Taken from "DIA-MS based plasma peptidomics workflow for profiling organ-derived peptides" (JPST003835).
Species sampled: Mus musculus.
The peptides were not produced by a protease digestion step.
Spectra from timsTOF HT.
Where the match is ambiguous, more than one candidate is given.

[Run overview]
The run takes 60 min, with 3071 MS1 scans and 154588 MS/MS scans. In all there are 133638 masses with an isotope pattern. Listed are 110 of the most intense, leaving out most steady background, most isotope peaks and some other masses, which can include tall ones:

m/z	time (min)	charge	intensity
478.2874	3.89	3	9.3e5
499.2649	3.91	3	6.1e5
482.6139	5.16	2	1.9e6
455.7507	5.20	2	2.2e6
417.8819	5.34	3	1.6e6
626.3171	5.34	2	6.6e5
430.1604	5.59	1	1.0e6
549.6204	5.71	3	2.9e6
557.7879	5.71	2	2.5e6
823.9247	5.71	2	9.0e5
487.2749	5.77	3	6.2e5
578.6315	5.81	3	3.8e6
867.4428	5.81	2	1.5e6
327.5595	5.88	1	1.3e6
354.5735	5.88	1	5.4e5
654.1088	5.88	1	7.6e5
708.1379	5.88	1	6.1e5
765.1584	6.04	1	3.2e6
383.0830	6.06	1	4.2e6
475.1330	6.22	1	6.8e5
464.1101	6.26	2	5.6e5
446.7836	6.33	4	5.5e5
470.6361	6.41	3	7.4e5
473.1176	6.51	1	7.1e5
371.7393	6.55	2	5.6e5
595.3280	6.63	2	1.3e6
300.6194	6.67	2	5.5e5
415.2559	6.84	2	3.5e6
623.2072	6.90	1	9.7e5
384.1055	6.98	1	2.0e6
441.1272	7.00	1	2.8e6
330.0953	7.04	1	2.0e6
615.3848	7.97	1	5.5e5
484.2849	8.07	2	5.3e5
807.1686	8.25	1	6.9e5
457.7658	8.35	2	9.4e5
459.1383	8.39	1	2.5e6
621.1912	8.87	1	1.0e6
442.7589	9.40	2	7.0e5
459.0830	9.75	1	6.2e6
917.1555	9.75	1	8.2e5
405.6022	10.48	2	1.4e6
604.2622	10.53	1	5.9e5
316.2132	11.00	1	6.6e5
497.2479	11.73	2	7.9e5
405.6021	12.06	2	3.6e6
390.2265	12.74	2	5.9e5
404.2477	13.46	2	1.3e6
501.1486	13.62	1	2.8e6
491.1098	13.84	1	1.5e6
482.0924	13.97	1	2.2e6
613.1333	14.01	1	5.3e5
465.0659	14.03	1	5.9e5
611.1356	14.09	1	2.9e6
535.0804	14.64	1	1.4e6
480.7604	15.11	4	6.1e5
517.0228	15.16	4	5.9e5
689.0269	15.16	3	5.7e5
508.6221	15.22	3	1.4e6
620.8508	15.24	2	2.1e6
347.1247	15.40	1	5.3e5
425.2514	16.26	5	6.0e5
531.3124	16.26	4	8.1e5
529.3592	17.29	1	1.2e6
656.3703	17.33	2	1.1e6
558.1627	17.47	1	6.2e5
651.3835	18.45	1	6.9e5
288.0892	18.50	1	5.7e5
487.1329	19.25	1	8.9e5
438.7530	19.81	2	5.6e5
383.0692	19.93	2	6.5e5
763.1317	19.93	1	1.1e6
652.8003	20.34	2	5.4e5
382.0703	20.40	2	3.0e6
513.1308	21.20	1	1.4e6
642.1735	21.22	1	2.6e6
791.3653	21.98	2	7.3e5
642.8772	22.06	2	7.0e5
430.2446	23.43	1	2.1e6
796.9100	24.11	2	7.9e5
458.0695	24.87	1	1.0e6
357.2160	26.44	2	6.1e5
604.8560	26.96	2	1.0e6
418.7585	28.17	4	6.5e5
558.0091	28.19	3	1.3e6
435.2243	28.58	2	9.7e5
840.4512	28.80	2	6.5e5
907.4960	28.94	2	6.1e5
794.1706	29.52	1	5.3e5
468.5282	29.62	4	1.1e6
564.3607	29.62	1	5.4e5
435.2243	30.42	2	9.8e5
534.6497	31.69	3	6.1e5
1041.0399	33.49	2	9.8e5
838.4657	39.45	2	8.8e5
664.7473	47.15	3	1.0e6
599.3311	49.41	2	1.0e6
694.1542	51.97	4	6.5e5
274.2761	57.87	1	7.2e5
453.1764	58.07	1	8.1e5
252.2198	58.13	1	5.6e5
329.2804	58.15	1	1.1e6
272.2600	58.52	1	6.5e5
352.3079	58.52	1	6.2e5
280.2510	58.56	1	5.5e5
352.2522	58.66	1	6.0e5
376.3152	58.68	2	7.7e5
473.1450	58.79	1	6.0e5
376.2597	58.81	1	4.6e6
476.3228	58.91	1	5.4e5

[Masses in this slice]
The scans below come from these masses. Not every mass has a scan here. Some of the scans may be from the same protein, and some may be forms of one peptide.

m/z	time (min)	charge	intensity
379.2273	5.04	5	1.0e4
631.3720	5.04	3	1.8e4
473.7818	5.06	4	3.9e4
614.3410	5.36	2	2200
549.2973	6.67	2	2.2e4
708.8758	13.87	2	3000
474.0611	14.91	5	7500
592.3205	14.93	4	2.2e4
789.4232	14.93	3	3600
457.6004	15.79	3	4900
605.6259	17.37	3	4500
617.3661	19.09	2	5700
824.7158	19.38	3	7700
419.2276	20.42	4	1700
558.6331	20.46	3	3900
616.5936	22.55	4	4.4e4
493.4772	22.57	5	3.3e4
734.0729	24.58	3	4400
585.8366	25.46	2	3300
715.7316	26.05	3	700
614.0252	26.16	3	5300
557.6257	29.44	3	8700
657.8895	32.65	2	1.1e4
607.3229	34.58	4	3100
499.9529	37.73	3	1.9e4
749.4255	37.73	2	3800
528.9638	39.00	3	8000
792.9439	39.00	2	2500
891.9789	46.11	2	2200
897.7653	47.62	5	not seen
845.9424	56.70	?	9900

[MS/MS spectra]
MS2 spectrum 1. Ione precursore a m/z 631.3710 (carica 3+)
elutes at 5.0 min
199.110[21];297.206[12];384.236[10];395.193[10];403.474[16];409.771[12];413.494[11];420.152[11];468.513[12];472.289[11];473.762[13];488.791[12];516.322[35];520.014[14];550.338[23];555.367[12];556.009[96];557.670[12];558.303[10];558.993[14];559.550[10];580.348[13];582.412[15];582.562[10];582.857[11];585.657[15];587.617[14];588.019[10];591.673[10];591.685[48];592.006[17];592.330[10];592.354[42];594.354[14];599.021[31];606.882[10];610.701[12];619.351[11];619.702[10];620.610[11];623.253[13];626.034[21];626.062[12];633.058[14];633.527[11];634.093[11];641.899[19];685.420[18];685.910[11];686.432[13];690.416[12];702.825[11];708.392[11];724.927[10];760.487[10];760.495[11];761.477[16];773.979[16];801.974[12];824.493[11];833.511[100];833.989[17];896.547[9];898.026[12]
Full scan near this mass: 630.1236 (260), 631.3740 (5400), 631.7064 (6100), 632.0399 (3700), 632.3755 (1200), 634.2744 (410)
Best candidate: PEPAKSAPAPKKGSKKAVT (0.90)
Source protein: Histone H2B type 1-C/E/G (H2bc4, Q6ZWY9) (or a close relative)
Peak annotations:
- 833.511: y_17++
- 556.009: y_17+++
- 599.021: y_18+++
- 199.110: a_2
- 641.899: y_13++
- 685.420: y_14++
- 473.762: b_10++
- 690.416: y_7
- 898.026: y_18++
- 801.974: b_16++
- 824.493: y_17-H2O++
- 395.193: b_4

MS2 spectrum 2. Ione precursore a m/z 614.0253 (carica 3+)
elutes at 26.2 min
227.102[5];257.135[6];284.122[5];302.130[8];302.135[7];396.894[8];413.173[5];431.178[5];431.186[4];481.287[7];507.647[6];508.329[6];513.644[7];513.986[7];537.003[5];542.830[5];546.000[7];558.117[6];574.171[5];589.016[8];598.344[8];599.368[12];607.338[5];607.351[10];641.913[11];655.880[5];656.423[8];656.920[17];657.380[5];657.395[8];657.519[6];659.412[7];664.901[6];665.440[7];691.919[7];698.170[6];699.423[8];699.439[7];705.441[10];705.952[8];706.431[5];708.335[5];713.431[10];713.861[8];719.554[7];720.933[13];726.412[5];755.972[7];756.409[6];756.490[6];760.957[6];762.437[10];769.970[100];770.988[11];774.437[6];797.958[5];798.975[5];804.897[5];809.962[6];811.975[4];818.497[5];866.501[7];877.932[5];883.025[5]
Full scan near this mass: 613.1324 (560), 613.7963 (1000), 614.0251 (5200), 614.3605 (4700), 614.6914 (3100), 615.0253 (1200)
Best candidate: TGRKDTVVKVLIVEPEG (0.90)
Source protein: Murinoglobulin-1 (Mug1, P28665) (or a close relative)
Peak annotations:
- 769.970: b_14++
- 599.368: b_11++
- 705.441: b_13++
- 302.135: y_3
- 756.409: y_7
- 760.957: b_14-H2O++
- 883.025: b_16++
- 284.122: y_3-H2O
- 818.497: b_15++
- 542.830: b_10++
- 413.173: y_4-H2O
- 431.178: y_4

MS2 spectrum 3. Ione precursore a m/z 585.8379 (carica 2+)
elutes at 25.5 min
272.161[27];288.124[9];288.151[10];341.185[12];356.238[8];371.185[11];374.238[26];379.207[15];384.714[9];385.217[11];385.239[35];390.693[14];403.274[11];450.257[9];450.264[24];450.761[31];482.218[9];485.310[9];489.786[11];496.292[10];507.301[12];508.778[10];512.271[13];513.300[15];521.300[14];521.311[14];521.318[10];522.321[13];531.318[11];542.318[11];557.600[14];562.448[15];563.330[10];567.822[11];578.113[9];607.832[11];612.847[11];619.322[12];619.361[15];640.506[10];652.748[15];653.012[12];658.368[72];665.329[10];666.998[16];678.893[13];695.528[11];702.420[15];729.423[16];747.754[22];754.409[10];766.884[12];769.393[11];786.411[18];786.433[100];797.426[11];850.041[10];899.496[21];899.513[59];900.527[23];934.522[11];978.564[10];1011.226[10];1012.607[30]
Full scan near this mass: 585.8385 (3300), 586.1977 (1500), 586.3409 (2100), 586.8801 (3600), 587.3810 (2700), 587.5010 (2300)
Best candidate: SAILQHFNLK (0.99)
Source protein: Cytochrome P450 2E1 (Cyp2e1, Q05421)
Peak annotations:
- 786.433: y_6
- 658.368: y_5
- 899.513: y_7
- 385.239: b_4
- 1012.607: y_8
- 272.161: b_3
- 374.238: y_3
- 513.300: b_5
- 379.207: int LQH
- 521.311: y_4
- 542.318: y_9++
- 797.426: b_7
- 769.393: y_6-NH3
- 450.257: y_7++
- 485.310: a_5

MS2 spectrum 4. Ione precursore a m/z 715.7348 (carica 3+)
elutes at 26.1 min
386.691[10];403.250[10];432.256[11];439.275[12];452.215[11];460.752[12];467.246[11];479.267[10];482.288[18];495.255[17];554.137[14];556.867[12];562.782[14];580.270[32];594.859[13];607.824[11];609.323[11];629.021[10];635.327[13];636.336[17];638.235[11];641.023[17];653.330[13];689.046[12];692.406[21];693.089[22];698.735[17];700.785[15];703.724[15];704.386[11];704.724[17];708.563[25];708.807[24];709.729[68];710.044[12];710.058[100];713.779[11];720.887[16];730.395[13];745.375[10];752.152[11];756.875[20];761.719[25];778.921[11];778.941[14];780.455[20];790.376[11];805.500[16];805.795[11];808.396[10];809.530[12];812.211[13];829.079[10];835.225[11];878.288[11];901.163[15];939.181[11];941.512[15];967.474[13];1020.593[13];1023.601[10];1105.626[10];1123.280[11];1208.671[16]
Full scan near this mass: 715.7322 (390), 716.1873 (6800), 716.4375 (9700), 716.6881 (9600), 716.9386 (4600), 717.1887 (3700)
Best candidate: QPKDQVQISTGSALFIEKR (0.90)
Source protein: Serine protease inhibitor A3N (Serpina3n, Q91WP6)
Peak annotations:
- 710.058: prec-NH3+++
- 709.729: prec-H2O+++
- 580.270: b_5-NH3
- 692.406: y_5
- 482.288: y_8++
- 1208.671: y_11
- 805.500: y_6
- 635.327: b_12++
- 1020.593: y_9
- 460.752: b_8-NH3++
- 432.256: y_3
- 452.215: b_4-NH3
- 403.250: y_6++

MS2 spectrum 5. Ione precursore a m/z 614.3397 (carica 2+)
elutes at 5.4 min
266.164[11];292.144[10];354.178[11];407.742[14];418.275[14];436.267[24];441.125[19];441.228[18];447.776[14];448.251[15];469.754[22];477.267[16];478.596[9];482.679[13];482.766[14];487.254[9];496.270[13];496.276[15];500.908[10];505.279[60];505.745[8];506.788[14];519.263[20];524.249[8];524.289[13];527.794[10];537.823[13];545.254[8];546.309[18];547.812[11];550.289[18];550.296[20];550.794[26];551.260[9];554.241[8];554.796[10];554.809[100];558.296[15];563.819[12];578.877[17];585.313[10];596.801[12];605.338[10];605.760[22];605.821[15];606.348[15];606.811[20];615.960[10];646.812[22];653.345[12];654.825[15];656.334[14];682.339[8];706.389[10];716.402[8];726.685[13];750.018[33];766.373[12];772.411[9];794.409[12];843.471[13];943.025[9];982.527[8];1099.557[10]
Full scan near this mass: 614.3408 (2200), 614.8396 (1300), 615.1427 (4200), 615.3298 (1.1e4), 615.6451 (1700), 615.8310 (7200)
Best candidate: KHAVSEGTKAVT (0.99)
Source protein: Histone H2B type 1-C/E/G (H2bc4, Q6ZWY9) (or a close relative)
Peak annotations:
- 554.809: b_11++
- 505.279: b_10++
- 436.267: b_4
- 469.754: b_9++
- 550.289: y_11++
- 605.821: prec-NH3++
- 496.270: b_10-H2O++
- 266.164: b_2
- 605.338: prec-H2O++
- 1099.557: y_11

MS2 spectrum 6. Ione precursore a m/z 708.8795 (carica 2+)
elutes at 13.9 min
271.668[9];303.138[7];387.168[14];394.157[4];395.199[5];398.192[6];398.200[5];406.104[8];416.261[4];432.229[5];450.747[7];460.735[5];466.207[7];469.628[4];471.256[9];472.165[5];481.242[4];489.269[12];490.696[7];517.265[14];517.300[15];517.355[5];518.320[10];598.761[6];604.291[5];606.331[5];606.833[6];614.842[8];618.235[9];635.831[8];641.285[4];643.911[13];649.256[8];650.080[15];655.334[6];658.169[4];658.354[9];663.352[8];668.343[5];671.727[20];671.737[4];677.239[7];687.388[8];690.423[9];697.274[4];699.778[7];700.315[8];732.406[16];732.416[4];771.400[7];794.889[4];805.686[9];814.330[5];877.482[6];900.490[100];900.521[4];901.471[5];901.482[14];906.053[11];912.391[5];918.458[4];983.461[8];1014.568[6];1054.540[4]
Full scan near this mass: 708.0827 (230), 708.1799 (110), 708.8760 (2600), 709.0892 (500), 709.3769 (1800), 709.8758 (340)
Best candidate: TSQSLPASQTRLQ (0.99)
Source protein: Murinoglobulin-1 (Mug1, P28665)
Peak annotations:
- 900.490: y_8
- 732.406: y_6
- 517.300: y_4
- 517.265: b_5
- 489.269: a_5
- 658.354: y_12++
- 635.831: b_12++
- 983.461: b_10-H2O
- 614.842: y_11++
- 450.747: y_8++
- 606.833: y_11-NH3++ 13C
- 606.331: y_11-NH3++
- 416.261: y_3

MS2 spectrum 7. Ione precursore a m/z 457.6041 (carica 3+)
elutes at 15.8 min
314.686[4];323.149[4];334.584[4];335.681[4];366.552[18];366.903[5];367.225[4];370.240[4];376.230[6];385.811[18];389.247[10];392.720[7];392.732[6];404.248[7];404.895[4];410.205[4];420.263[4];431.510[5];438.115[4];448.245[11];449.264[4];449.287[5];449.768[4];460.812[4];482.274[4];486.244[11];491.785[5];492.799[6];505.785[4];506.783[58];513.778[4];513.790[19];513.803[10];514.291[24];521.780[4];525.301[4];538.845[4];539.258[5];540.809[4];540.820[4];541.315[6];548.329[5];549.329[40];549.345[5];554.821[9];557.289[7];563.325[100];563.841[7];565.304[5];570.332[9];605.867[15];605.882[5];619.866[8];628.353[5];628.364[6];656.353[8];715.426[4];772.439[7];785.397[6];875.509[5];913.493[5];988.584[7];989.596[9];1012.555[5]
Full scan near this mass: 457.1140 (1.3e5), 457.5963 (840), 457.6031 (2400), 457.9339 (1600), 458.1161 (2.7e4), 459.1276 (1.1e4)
Best candidate: HGYKAVKEVLLN (0.90)
Source protein: Cytochrome P450 2E1 (Cyp2e1, Q05421)
Peak annotations:
- 563.325: b_10++
- 506.783: b_9++
- 486.244: b_4
- 448.245: b_8-H2O++
- 554.821: b_10-NH3++
- 619.866: b_11++
- 656.353: b_6
- 557.289: b_5
- 392.732: b_7++
- 913.493: b_8
- 1012.555: b_9
- 715.426: y_6

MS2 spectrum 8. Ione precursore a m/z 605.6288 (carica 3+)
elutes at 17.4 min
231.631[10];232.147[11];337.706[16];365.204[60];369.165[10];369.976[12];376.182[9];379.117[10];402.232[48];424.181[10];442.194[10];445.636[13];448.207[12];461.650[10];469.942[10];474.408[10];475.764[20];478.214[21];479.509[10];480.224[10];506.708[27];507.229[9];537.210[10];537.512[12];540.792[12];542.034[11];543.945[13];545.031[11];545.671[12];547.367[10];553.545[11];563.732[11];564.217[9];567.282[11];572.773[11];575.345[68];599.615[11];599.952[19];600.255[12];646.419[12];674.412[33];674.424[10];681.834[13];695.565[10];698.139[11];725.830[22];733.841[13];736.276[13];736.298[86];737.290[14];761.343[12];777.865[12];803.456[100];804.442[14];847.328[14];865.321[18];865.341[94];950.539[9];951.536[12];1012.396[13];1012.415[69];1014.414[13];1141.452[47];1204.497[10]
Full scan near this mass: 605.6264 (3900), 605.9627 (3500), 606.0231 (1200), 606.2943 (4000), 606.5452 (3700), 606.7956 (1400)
Best candidate: RHAPLVEFEEEESDK (0.99)
Source protein: Methylcrotonoyl-CoA carboxylase subunit alpha, mitochondrial (Mccc1, Q99MR8)
Peak annotations:
- 803.456: b_7
- 865.341: y_7
- 736.298: y_6
- 1012.415: y_8
- 575.345: b_5
- 365.204: b_3
- 402.232: b_7++
- 1141.452: y_9
- 674.412: b_6
- 506.708: y_8++
- 725.830: y_12++
- 478.214: y_4
- 475.764: b_8++
- 599.952: prec-NH3+++
- 337.706: b_6++
- 847.328: y_7-H2O
- 733.841: b_12++
- 761.343: y_13++
- 599.615: prec-H2O+++
- 231.631: b_4++
- 950.539: b_8

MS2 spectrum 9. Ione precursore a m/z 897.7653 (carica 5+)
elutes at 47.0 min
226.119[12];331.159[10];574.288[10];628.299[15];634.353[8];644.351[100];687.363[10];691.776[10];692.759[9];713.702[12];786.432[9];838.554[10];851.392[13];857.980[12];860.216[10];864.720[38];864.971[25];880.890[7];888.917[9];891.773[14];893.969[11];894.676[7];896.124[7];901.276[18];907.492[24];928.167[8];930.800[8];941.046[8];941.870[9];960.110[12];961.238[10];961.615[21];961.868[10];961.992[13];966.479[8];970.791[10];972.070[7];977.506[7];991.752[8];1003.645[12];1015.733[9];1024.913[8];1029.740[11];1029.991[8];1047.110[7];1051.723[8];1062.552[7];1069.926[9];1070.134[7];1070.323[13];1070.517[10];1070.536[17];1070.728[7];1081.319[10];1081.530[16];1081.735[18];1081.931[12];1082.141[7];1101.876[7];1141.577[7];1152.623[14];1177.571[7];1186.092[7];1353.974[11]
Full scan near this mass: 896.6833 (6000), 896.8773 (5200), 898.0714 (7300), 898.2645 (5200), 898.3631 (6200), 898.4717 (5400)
Best candidate: no peptide assigned

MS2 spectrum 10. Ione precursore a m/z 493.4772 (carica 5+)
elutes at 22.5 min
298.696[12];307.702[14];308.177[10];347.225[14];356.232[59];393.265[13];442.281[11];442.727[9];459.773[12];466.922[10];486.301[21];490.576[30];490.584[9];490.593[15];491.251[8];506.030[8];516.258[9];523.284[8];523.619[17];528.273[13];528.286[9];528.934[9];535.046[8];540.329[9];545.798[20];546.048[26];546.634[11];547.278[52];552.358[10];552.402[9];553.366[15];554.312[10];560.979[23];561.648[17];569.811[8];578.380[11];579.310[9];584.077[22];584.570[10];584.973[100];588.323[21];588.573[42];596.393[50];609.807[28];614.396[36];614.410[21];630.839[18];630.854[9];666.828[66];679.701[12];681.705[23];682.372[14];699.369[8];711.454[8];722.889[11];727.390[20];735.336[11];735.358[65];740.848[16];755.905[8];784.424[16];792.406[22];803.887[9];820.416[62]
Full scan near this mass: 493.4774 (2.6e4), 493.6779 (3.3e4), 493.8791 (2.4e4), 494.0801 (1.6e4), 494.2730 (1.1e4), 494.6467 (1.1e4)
Best candidate: LGLHNVRQTSMFPRDPKRLTP (0.90)
Source protein: Aspartate--tRNA ligase, cytoplasmic (Dars1, Q922B2)
Peak annotations:
- 584.973: b_15+++
- 356.232: y_6++
- 596.393: y_5-H2O
- 614.396: y_5
- 681.705: y_17+++
- 486.301: y_4
- 727.390: y_18+++
- 307.702: y_5++
- 347.225: y_6-H2O++
- 298.696: y_5-H2O++
- 459.773: b_8++
- 722.889: y_12++
- 546.634: b_14+++
- 516.258: int FPRD
- 540.329: y_9++
- 711.454: y_6

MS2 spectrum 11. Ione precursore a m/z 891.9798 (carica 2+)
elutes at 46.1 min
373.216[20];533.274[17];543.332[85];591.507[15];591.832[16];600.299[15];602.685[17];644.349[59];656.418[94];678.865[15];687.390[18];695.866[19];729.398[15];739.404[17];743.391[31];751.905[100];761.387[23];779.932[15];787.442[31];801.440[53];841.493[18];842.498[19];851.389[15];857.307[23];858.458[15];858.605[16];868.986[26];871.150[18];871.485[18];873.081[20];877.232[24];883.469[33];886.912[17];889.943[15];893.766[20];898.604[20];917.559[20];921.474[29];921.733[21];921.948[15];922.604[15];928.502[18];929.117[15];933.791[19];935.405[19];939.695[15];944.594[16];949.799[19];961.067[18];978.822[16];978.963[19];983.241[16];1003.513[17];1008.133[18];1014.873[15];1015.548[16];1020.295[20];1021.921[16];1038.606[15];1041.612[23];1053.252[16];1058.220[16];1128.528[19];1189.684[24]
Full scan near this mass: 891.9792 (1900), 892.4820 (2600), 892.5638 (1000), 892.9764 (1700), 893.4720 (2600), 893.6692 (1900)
Best candidate: MKIAVIGQSLFGQEVY (0.90)
Source protein: Cytosolic 10-formyltetrahydrofolate dehydrogenase (Aldh1l1, Q8R0Y6)
Peak annotations:
- 751.905: b_14++
- 656.418: b_6
- 543.332: b_5
- 801.440: b_15++
- 883.469: prec-NH3++
- 743.391: b_14-NH3++
- 1041.612: b_10
- 842.498: b_8 13C
- 687.390: b_13++
- 841.493: b_8
- 678.865: b_13-NH3++

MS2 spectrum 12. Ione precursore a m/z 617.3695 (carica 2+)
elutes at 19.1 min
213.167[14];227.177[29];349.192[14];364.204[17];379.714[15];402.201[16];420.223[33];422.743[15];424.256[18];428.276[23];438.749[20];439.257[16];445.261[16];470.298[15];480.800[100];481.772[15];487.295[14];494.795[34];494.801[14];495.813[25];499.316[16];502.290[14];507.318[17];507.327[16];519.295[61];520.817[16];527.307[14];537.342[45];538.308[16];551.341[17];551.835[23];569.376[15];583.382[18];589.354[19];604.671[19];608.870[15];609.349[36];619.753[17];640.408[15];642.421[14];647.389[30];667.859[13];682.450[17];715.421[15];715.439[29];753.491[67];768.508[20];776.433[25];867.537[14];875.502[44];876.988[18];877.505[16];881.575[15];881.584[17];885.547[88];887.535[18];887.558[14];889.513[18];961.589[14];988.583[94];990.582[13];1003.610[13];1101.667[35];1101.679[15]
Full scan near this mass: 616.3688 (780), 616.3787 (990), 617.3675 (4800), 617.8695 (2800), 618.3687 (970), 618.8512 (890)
Compared with scan 7, the neutral mass is about 137.07 Da lighter. Recurring here: that scan's y_6. Shifted by that mass, divided by the ion's charge: that scan's b_5 to 420.223 (b_4 here), b_6 to 519.295 (b_5 here), b_8 to 776.433 (b_7 here), b_9 to 875.502 (b_8 here), b_10++ to 494.795 (b_9++ here).
Best candidate: GYKAVKEVLLN (0.99)
Source protein: Cytochrome P450 2E1 (Cyp2e1, Q05421)
Peak annotations:
- 988.583: b_9
- 885.547: y_8
- 519.295: b_5
- 875.502: b_8
- 1101.667: b_10
- 494.795: b_9++
- 420.223: b_4
- 647.389: b_6
- 715.439: y_6
- 776.433: b_7
- 551.341: b_10++
- 507.318: y_9++
- 379.714: b_7-H2O++
- 470.298: int KEVL
- 349.192: b_3
- 867.537: y_8-H2O

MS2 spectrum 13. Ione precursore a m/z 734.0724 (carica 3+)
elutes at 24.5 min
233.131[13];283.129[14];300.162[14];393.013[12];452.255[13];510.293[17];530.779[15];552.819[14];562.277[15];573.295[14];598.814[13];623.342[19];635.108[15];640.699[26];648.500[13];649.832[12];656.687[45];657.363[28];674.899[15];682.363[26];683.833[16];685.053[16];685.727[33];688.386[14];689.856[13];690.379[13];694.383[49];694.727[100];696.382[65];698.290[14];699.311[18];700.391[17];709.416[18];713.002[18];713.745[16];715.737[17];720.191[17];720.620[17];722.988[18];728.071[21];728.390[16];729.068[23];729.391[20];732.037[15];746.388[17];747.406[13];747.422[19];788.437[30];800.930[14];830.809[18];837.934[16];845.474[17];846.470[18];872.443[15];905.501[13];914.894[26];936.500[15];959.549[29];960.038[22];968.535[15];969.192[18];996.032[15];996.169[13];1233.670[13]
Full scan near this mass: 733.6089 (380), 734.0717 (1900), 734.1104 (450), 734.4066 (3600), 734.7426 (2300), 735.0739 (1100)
Best candidate: LPGELAKHAVSEGTKAVTKYT (0.90)
Source protein: Histone H2B type 1-C/E/G (H2bc4, Q6ZWY9) (or a close relative)
Peak annotations:
- 959.549: b_19++
- 682.363: y_6
- 728.071: prec-H2O+++
- 709.416: b_7
- 846.470: b_8
- 510.293: b_5
- 746.388: y_14++
- 728.390: prec-NH3+++
- 968.535: y_9
- 283.129: y_2

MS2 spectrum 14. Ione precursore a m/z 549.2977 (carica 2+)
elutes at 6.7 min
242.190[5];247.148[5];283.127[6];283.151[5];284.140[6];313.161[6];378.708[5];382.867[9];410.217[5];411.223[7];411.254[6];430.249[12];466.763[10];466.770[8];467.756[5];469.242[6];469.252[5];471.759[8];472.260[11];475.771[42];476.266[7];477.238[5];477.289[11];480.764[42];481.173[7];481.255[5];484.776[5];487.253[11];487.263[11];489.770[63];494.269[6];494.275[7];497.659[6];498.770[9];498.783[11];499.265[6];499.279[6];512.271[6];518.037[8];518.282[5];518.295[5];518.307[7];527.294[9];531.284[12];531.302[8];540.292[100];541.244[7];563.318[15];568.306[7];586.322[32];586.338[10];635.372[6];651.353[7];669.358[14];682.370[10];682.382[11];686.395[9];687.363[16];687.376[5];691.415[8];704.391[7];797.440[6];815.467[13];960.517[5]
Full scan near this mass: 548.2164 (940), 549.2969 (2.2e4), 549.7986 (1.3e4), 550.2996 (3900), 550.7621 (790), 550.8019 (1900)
Best candidate: EGTKAVTKYT (0.99)
Source protein: Histone H2B type 1-C/E/G (H2bc4, Q6ZWY9) (or a close relative)
Peak annotations:
- 540.292: prec-H2O++
- 489.770: b_9++
- 480.764: b_9-H2O++
- 475.771: y_9-H2O++
- 586.322: b_6
- 687.363: b_7
- 669.358: b_7-H2O
- 815.467: b_8
- 682.382: y_6
- 487.253: b_5
- 411.223: y_3
- 568.306: b_6-H2O
- 476.266: y_9-NH3++
- 469.242: b_5-H2O
- 797.440: b_8-H2O
- 283.127: y_2
- 494.269: y_4-H2O
- 512.271: y_4
- 484.776: y_9++
- 960.517: b_9-H2O
- 481.255: b_9-NH3++

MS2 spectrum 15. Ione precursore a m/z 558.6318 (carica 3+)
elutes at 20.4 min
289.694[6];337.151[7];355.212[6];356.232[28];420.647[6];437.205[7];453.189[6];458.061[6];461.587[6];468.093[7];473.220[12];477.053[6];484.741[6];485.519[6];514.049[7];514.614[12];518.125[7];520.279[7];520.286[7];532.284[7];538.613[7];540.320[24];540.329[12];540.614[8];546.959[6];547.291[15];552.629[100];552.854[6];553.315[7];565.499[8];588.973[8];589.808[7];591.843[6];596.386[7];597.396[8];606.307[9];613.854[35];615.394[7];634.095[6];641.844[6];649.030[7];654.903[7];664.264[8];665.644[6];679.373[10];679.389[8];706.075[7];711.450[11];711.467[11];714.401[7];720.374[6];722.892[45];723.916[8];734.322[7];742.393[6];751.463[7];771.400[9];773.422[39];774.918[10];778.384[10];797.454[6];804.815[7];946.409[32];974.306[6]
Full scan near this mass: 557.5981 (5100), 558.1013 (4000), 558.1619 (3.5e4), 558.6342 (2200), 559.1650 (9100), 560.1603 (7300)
Relative to scan 10, this peptide measures about 789.48 Da lighter. The peaks in common include that scan's y_6, y_6++, y_9++ and y_12++.
Best candidate: QTSMFPRDPKRLTP (0.90)
Source protein: Aspartate--tRNA ligase, cytoplasmic (Dars1, Q922B2)
Peak annotations:
- 552.629: prec-H2O+++
- 722.892: y_12++
- 773.422: y_13++
- 613.854: y_10++
- 946.409: b_8-NH3
- 356.232: y_6++
- 540.320: y_9++
- 473.220: b_8-H2O++
- 711.450: y_6
- 679.373: y_11++
- 771.400: b_13-NH3++
- 596.386: y_5-H2O
- 720.374: b_12-H2O++

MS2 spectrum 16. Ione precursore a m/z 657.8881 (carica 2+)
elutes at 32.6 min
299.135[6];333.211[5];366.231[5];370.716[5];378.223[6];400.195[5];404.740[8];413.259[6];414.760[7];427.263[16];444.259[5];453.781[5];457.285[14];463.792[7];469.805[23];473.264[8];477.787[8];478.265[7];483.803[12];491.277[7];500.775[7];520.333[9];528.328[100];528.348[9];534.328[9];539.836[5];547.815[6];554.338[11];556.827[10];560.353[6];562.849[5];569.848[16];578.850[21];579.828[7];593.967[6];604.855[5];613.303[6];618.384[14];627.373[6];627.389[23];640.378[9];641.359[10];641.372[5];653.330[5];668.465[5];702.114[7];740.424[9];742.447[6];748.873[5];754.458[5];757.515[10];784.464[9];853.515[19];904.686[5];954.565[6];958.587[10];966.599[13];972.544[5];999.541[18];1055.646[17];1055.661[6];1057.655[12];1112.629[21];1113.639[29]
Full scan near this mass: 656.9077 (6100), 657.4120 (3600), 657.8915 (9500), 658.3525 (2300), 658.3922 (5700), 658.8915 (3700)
Best candidate: GTTPGGSITKVLIA (0.90)
Source protein: Methylcrotonoyl-CoA carboxylase subunit alpha, mitochondrial (Mccc1, Q99MR8)
Peak annotations:
- 528.328: y_11++
- 578.850: y_12++
- 1112.629: b_12
- 999.541: b_11
- 1055.646: y_11
- 569.848: y_12-H2O++
- 757.515: y_7
- 556.827: b_12++
- 958.587: y_10
- 491.277: b_11-H2O++
- 299.135: int PGGS
- 547.815: b_12-H2O++
- 604.855: b_13-NH3++
- 653.330: b_8-H2O

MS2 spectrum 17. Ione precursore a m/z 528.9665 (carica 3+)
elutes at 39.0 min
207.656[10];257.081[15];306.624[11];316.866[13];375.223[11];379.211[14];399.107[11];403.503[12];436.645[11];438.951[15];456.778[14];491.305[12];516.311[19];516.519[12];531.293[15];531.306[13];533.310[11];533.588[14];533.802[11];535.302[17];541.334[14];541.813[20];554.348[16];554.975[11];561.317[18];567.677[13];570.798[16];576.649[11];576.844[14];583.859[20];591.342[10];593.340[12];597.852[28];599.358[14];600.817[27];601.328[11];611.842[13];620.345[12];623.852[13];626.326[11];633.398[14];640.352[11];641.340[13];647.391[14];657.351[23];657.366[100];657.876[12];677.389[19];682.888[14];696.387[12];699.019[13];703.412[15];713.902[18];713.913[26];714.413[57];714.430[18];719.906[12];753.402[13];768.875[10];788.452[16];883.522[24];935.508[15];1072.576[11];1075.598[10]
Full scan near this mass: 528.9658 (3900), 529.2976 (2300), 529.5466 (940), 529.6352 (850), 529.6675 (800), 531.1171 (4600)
Compared with scan 3, this peptide measures about 414.22 Da heavier. Moved by the same mass, divided by the ion's charge: scan 3's y_3 to 788.452 (y_7 here), y_4 to 935.508 (y_8 here), y_5 to 1072.576 (y_9 here), y_7++ to 657.366 (y_11++ here).
Best candidate: SAILQHFNLKSLVD (0.99)
Source protein: Cytochrome P450 2E1 (Cyp2e1, Q05421)
Peak annotations:
- 657.366: y_11++
- 600.817: y_10++
- 713.902: y_12++
- 561.317: y_5
- 788.452: y_7
- 935.508: y_8
- 611.842: b_11-NH3++
- 620.345: b_11++
- 1072.576: y_9

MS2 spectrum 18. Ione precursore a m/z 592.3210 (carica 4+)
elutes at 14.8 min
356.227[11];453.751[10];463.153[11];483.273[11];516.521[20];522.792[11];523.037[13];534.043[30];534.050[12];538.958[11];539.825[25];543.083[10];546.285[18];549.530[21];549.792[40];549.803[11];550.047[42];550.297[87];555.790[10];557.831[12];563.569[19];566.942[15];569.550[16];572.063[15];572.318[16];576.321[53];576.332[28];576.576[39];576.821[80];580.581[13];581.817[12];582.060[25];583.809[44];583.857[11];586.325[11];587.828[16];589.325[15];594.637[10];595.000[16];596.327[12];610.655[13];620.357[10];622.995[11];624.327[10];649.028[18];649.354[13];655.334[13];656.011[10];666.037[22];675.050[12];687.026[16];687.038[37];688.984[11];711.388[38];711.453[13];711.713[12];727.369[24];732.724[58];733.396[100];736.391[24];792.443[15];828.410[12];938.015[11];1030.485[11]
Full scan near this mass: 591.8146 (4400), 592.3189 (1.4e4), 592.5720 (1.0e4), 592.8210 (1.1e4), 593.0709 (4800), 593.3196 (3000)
Best candidate: GLHNVRQTSM[+15.9949]FPRDPKRLTP (0.90)
Source protein: Aspartate--tRNA ligase, cytoplasmic (Dars1, Q922B2)
Peak annotations:
- 550.297: y_18++++ 13C2
- 732.724: y_18+++
- 576.321: prec-CH4SO++++
- 550.047: y_18++++ 13C
- 549.792: y_18++++
- 576.576: prec-CH4SO++++ 13C
- 687.038: y_17+++
- 649.028: y_16+++
- 711.453: y_6
- 828.410: b_14++
- 356.227: y_6++
- 453.751: b_8++

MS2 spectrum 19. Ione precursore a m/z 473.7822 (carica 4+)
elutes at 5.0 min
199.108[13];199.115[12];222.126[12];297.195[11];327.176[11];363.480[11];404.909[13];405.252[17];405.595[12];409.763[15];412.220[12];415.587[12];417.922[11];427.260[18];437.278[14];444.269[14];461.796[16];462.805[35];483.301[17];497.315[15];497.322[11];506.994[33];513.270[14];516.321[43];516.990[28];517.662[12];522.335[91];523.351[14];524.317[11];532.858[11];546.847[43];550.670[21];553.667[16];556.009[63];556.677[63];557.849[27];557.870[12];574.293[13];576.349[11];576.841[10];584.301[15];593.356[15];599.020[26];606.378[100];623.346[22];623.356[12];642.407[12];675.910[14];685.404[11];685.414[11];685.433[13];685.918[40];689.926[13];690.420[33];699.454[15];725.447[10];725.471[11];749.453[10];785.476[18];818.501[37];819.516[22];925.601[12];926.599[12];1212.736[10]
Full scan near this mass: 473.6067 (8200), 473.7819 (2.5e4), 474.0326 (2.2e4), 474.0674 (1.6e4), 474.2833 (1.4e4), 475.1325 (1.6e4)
Same neutral mass as scan 1, in a different charge state and at about the same time. Shared peaks include that scan's y_7, y_14++, y_17+++ and y_18+++.
Best candidate: PEPAKSAPAPKKGSKKAVT (0.99)
Source protein: Histone H2B type 1-C/E/G (H2bc4, Q6ZWY9) (or a close relative)
Peak annotations:
- 606.378: y_12++
- 522.335: y_10++
- 556.009: y_17+++
- 818.501: y_8
- 690.420: y_7
- 557.849: y_11++
- 599.020: y_18+++
- 409.763: y_8++
- 199.108: a_2
- 685.414: y_14++
- 297.195: int PAK
- 749.453: y_15++

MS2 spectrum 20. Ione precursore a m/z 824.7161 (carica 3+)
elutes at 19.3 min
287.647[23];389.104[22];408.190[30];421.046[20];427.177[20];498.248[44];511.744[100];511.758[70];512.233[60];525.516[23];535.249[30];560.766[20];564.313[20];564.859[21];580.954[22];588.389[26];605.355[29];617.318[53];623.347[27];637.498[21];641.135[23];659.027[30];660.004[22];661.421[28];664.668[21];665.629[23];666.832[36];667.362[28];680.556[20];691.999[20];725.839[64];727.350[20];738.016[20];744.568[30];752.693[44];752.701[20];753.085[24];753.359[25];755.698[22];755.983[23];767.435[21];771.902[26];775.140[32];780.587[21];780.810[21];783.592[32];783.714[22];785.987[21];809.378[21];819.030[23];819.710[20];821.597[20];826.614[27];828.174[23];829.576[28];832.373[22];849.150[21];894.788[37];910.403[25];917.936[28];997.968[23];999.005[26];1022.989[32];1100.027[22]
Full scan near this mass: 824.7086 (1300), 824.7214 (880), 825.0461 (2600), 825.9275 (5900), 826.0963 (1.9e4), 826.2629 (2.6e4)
Best candidate: SEGAQANRHAPLVEFEEEESDK (0.60) or another sequence or form (0.40)
Source protein: Methylcrotonoyl-CoA carboxylase subunit alpha, mitochondrial (Mccc1, Q99MR8), if the peptide is right
Peak annotations:
- 511.744: b_10++
- 725.839: y_12++
- 752.693: y_20+++
- 819.030: prec-NH3+++
- 997.968: b_18++
- 1100.027: y_19++

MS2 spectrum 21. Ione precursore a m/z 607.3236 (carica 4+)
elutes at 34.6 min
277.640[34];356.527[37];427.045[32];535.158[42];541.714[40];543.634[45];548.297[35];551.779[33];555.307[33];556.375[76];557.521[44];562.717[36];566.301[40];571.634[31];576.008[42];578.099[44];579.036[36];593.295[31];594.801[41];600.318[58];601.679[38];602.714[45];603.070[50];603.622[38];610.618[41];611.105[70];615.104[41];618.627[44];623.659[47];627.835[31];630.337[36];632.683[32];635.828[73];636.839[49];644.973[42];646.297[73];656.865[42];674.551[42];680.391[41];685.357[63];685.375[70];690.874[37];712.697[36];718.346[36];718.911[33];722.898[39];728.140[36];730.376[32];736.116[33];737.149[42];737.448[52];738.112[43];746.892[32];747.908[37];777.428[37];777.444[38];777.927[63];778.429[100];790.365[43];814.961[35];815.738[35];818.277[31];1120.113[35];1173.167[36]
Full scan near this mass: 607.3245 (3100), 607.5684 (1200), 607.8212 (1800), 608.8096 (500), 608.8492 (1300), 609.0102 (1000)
Best candidate: QQQFNVQALVAVGDHASKQMVK (0.60) or another sequence or form (0.40)
Source protein: Aspartate--tRNA ligase, cytoplasmic (Dars1, Q922B2), if the peptide is right
Peak annotations:
- 778.429: y_15++ 13C2
- 635.828: y_12++
- 646.297: b_5
- 685.375: y_13++
- 777.927: y_15++ 13C
- 600.318: y_11++
- 603.070: prec-NH3++++
- 777.428: y_15++

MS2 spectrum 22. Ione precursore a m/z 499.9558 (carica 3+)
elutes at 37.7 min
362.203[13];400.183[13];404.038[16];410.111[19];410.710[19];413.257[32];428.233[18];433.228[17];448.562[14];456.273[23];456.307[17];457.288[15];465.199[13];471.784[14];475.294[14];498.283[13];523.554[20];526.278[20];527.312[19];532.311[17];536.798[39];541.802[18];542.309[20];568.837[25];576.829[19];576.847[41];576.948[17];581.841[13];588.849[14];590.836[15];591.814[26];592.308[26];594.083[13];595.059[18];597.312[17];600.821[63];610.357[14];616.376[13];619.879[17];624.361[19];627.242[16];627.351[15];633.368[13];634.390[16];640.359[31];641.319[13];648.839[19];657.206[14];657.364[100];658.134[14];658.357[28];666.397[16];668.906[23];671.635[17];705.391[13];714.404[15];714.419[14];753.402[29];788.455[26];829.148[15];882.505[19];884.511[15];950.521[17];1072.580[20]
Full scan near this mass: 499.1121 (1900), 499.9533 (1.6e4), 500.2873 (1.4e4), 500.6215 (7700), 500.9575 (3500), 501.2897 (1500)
Against scan 17, this peptide measures about 87.03 Da lighter. Recurring here: that scan's y_7, y_9, y_10++ and y_11++. Shifted by that mass, divided by the ion's charge: scan 17's b_11++ to 576.829 (b_10++ here).
Best candidate: AILQHFNLKSLVD (0.99)
Source protein: Cytochrome P450 2E1 (Cyp2e1, Q05421)
Peak annotations:
- 657.364: y_11++
- 600.821: y_10++
- 536.798: y_9++
- 591.814: y_10-H2O++
- 592.308: y_10-NH3++
- 788.455: y_7
- 1072.580: y_9
- 526.278: int LQHF
- 624.361: b_11-H2O++
- 648.839: y_11-NH3++
- 576.829: b_10++
- 433.228: y_4
- 633.368: b_11++
- 705.391: y_12-NH3++

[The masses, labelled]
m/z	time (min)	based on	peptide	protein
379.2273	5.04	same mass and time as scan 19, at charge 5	PEPAKSAPAPKKGSKKAVT	H2bc4 (or a close relative)
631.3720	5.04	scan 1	PEPAKSAPAPKKGSKKAVT	H2bc4 (or a close relative)
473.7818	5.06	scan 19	PEPAKSAPAPKKGSKKAVT	H2bc4 (or a close relative)
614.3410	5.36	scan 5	KHAVSEGTKAVT	H2bc4 (or a close relative)
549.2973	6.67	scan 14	EGTKAVTKYT	H2bc4 (or a close relative)
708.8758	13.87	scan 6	TSQSLPASQTRLQ	Mug1
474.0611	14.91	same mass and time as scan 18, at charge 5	GLHNVRQTSM[+15.9949]FPRDPKRLTP	Dars1
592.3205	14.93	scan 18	GLHNVRQTSM[+15.9949]FPRDPKRLTP	Dars1
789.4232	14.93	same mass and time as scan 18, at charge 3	GLHNVRQTSM[+15.9949]FPRDPKRLTP	Dars1
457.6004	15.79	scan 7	HGYKAVKEVLLN	Cyp2e1
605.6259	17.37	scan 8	RHAPLVEFEEEESDK	Mccc1
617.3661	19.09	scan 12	GYKAVKEVLLN	Cyp2e1
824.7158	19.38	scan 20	SEGAQANRHAPLVEFEEEESDK (uncertain)	Mccc1, if the peptide is right
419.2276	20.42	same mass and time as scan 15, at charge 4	QTSMFPRDPKRLTP	Dars1
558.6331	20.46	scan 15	QTSMFPRDPKRLTP	Dars1
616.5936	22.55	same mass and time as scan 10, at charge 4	LGLHNVRQTSMFPRDPKRLTP	Dars1
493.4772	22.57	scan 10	LGLHNVRQTSMFPRDPKRLTP	Dars1
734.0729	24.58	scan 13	LPGELAKHAVSEGTKAVTKYT	H2bc4 (or a close relative)
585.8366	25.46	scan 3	SAILQHFNLK	Cyp2e1
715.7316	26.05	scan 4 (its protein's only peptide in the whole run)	QPKDQVQISTGSALFIEKR	Serpina3n (rests on one peptide)
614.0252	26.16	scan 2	TGRKDTVVKVLIVEPEG	Mug1 (or a close relative)
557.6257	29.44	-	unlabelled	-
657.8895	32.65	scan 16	GTTPGGSITKVLIA	Mccc1
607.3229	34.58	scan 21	QQQFNVQALVAVGDHASKQMVK (uncertain)	Dars1, if the peptide is right
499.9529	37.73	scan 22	AILQHFNLKSLVD	Cyp2e1
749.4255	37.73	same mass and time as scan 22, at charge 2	AILQHFNLKSLVD	Cyp2e1
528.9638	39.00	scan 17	SAILQHFNLKSLVD	Cyp2e1
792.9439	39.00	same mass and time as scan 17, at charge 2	SAILQHFNLKSLVD	Cyp2e1
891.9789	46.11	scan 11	MKIAVIGQSLFGQEVY	Aldh1l1
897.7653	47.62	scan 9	unlabelled	-
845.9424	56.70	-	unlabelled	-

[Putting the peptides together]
- Scans 1, 5, 13, 14 and 19: 4 peptides of Histone H2B type 1-C/E/G (H2bc4, Q6ZWY9). These scans cover residues 2-20 and 103-123 of its 126 residues. Each could also come from a close relative.
- Scans 2 and 6: 2 peptides of Murinoglobulin-1 (Mug1, P28665). These scans cover residues 566-578 and 895-911 of its 1476 residues. 1 of the peptides could also come from a close relative.
- Scans 3, 7, 12, 17 and 22: 5 peptides of Cytochrome P450 2E1 (Cyp2e1, Q05421). These scans cover residues 81-92 and 452-465 of its 493 residues.
- Scans 8 and 16: 2 peptides of Methylcrotonoyl-CoA carboxylase subunit alpha, mitochondrial (Mccc1, Q99MR8). These scans cover residues 38-51 and 703-717 of its 717 residues. Scan 20 may belong here too.
- Scans 10, 15 and 18: 3 peptides of Aspartate--tRNA ligase, cytoplasmic (Dars1, Q922B2). These scans cover residues 481-501 of its 501 residues. Scan 21 may belong here too.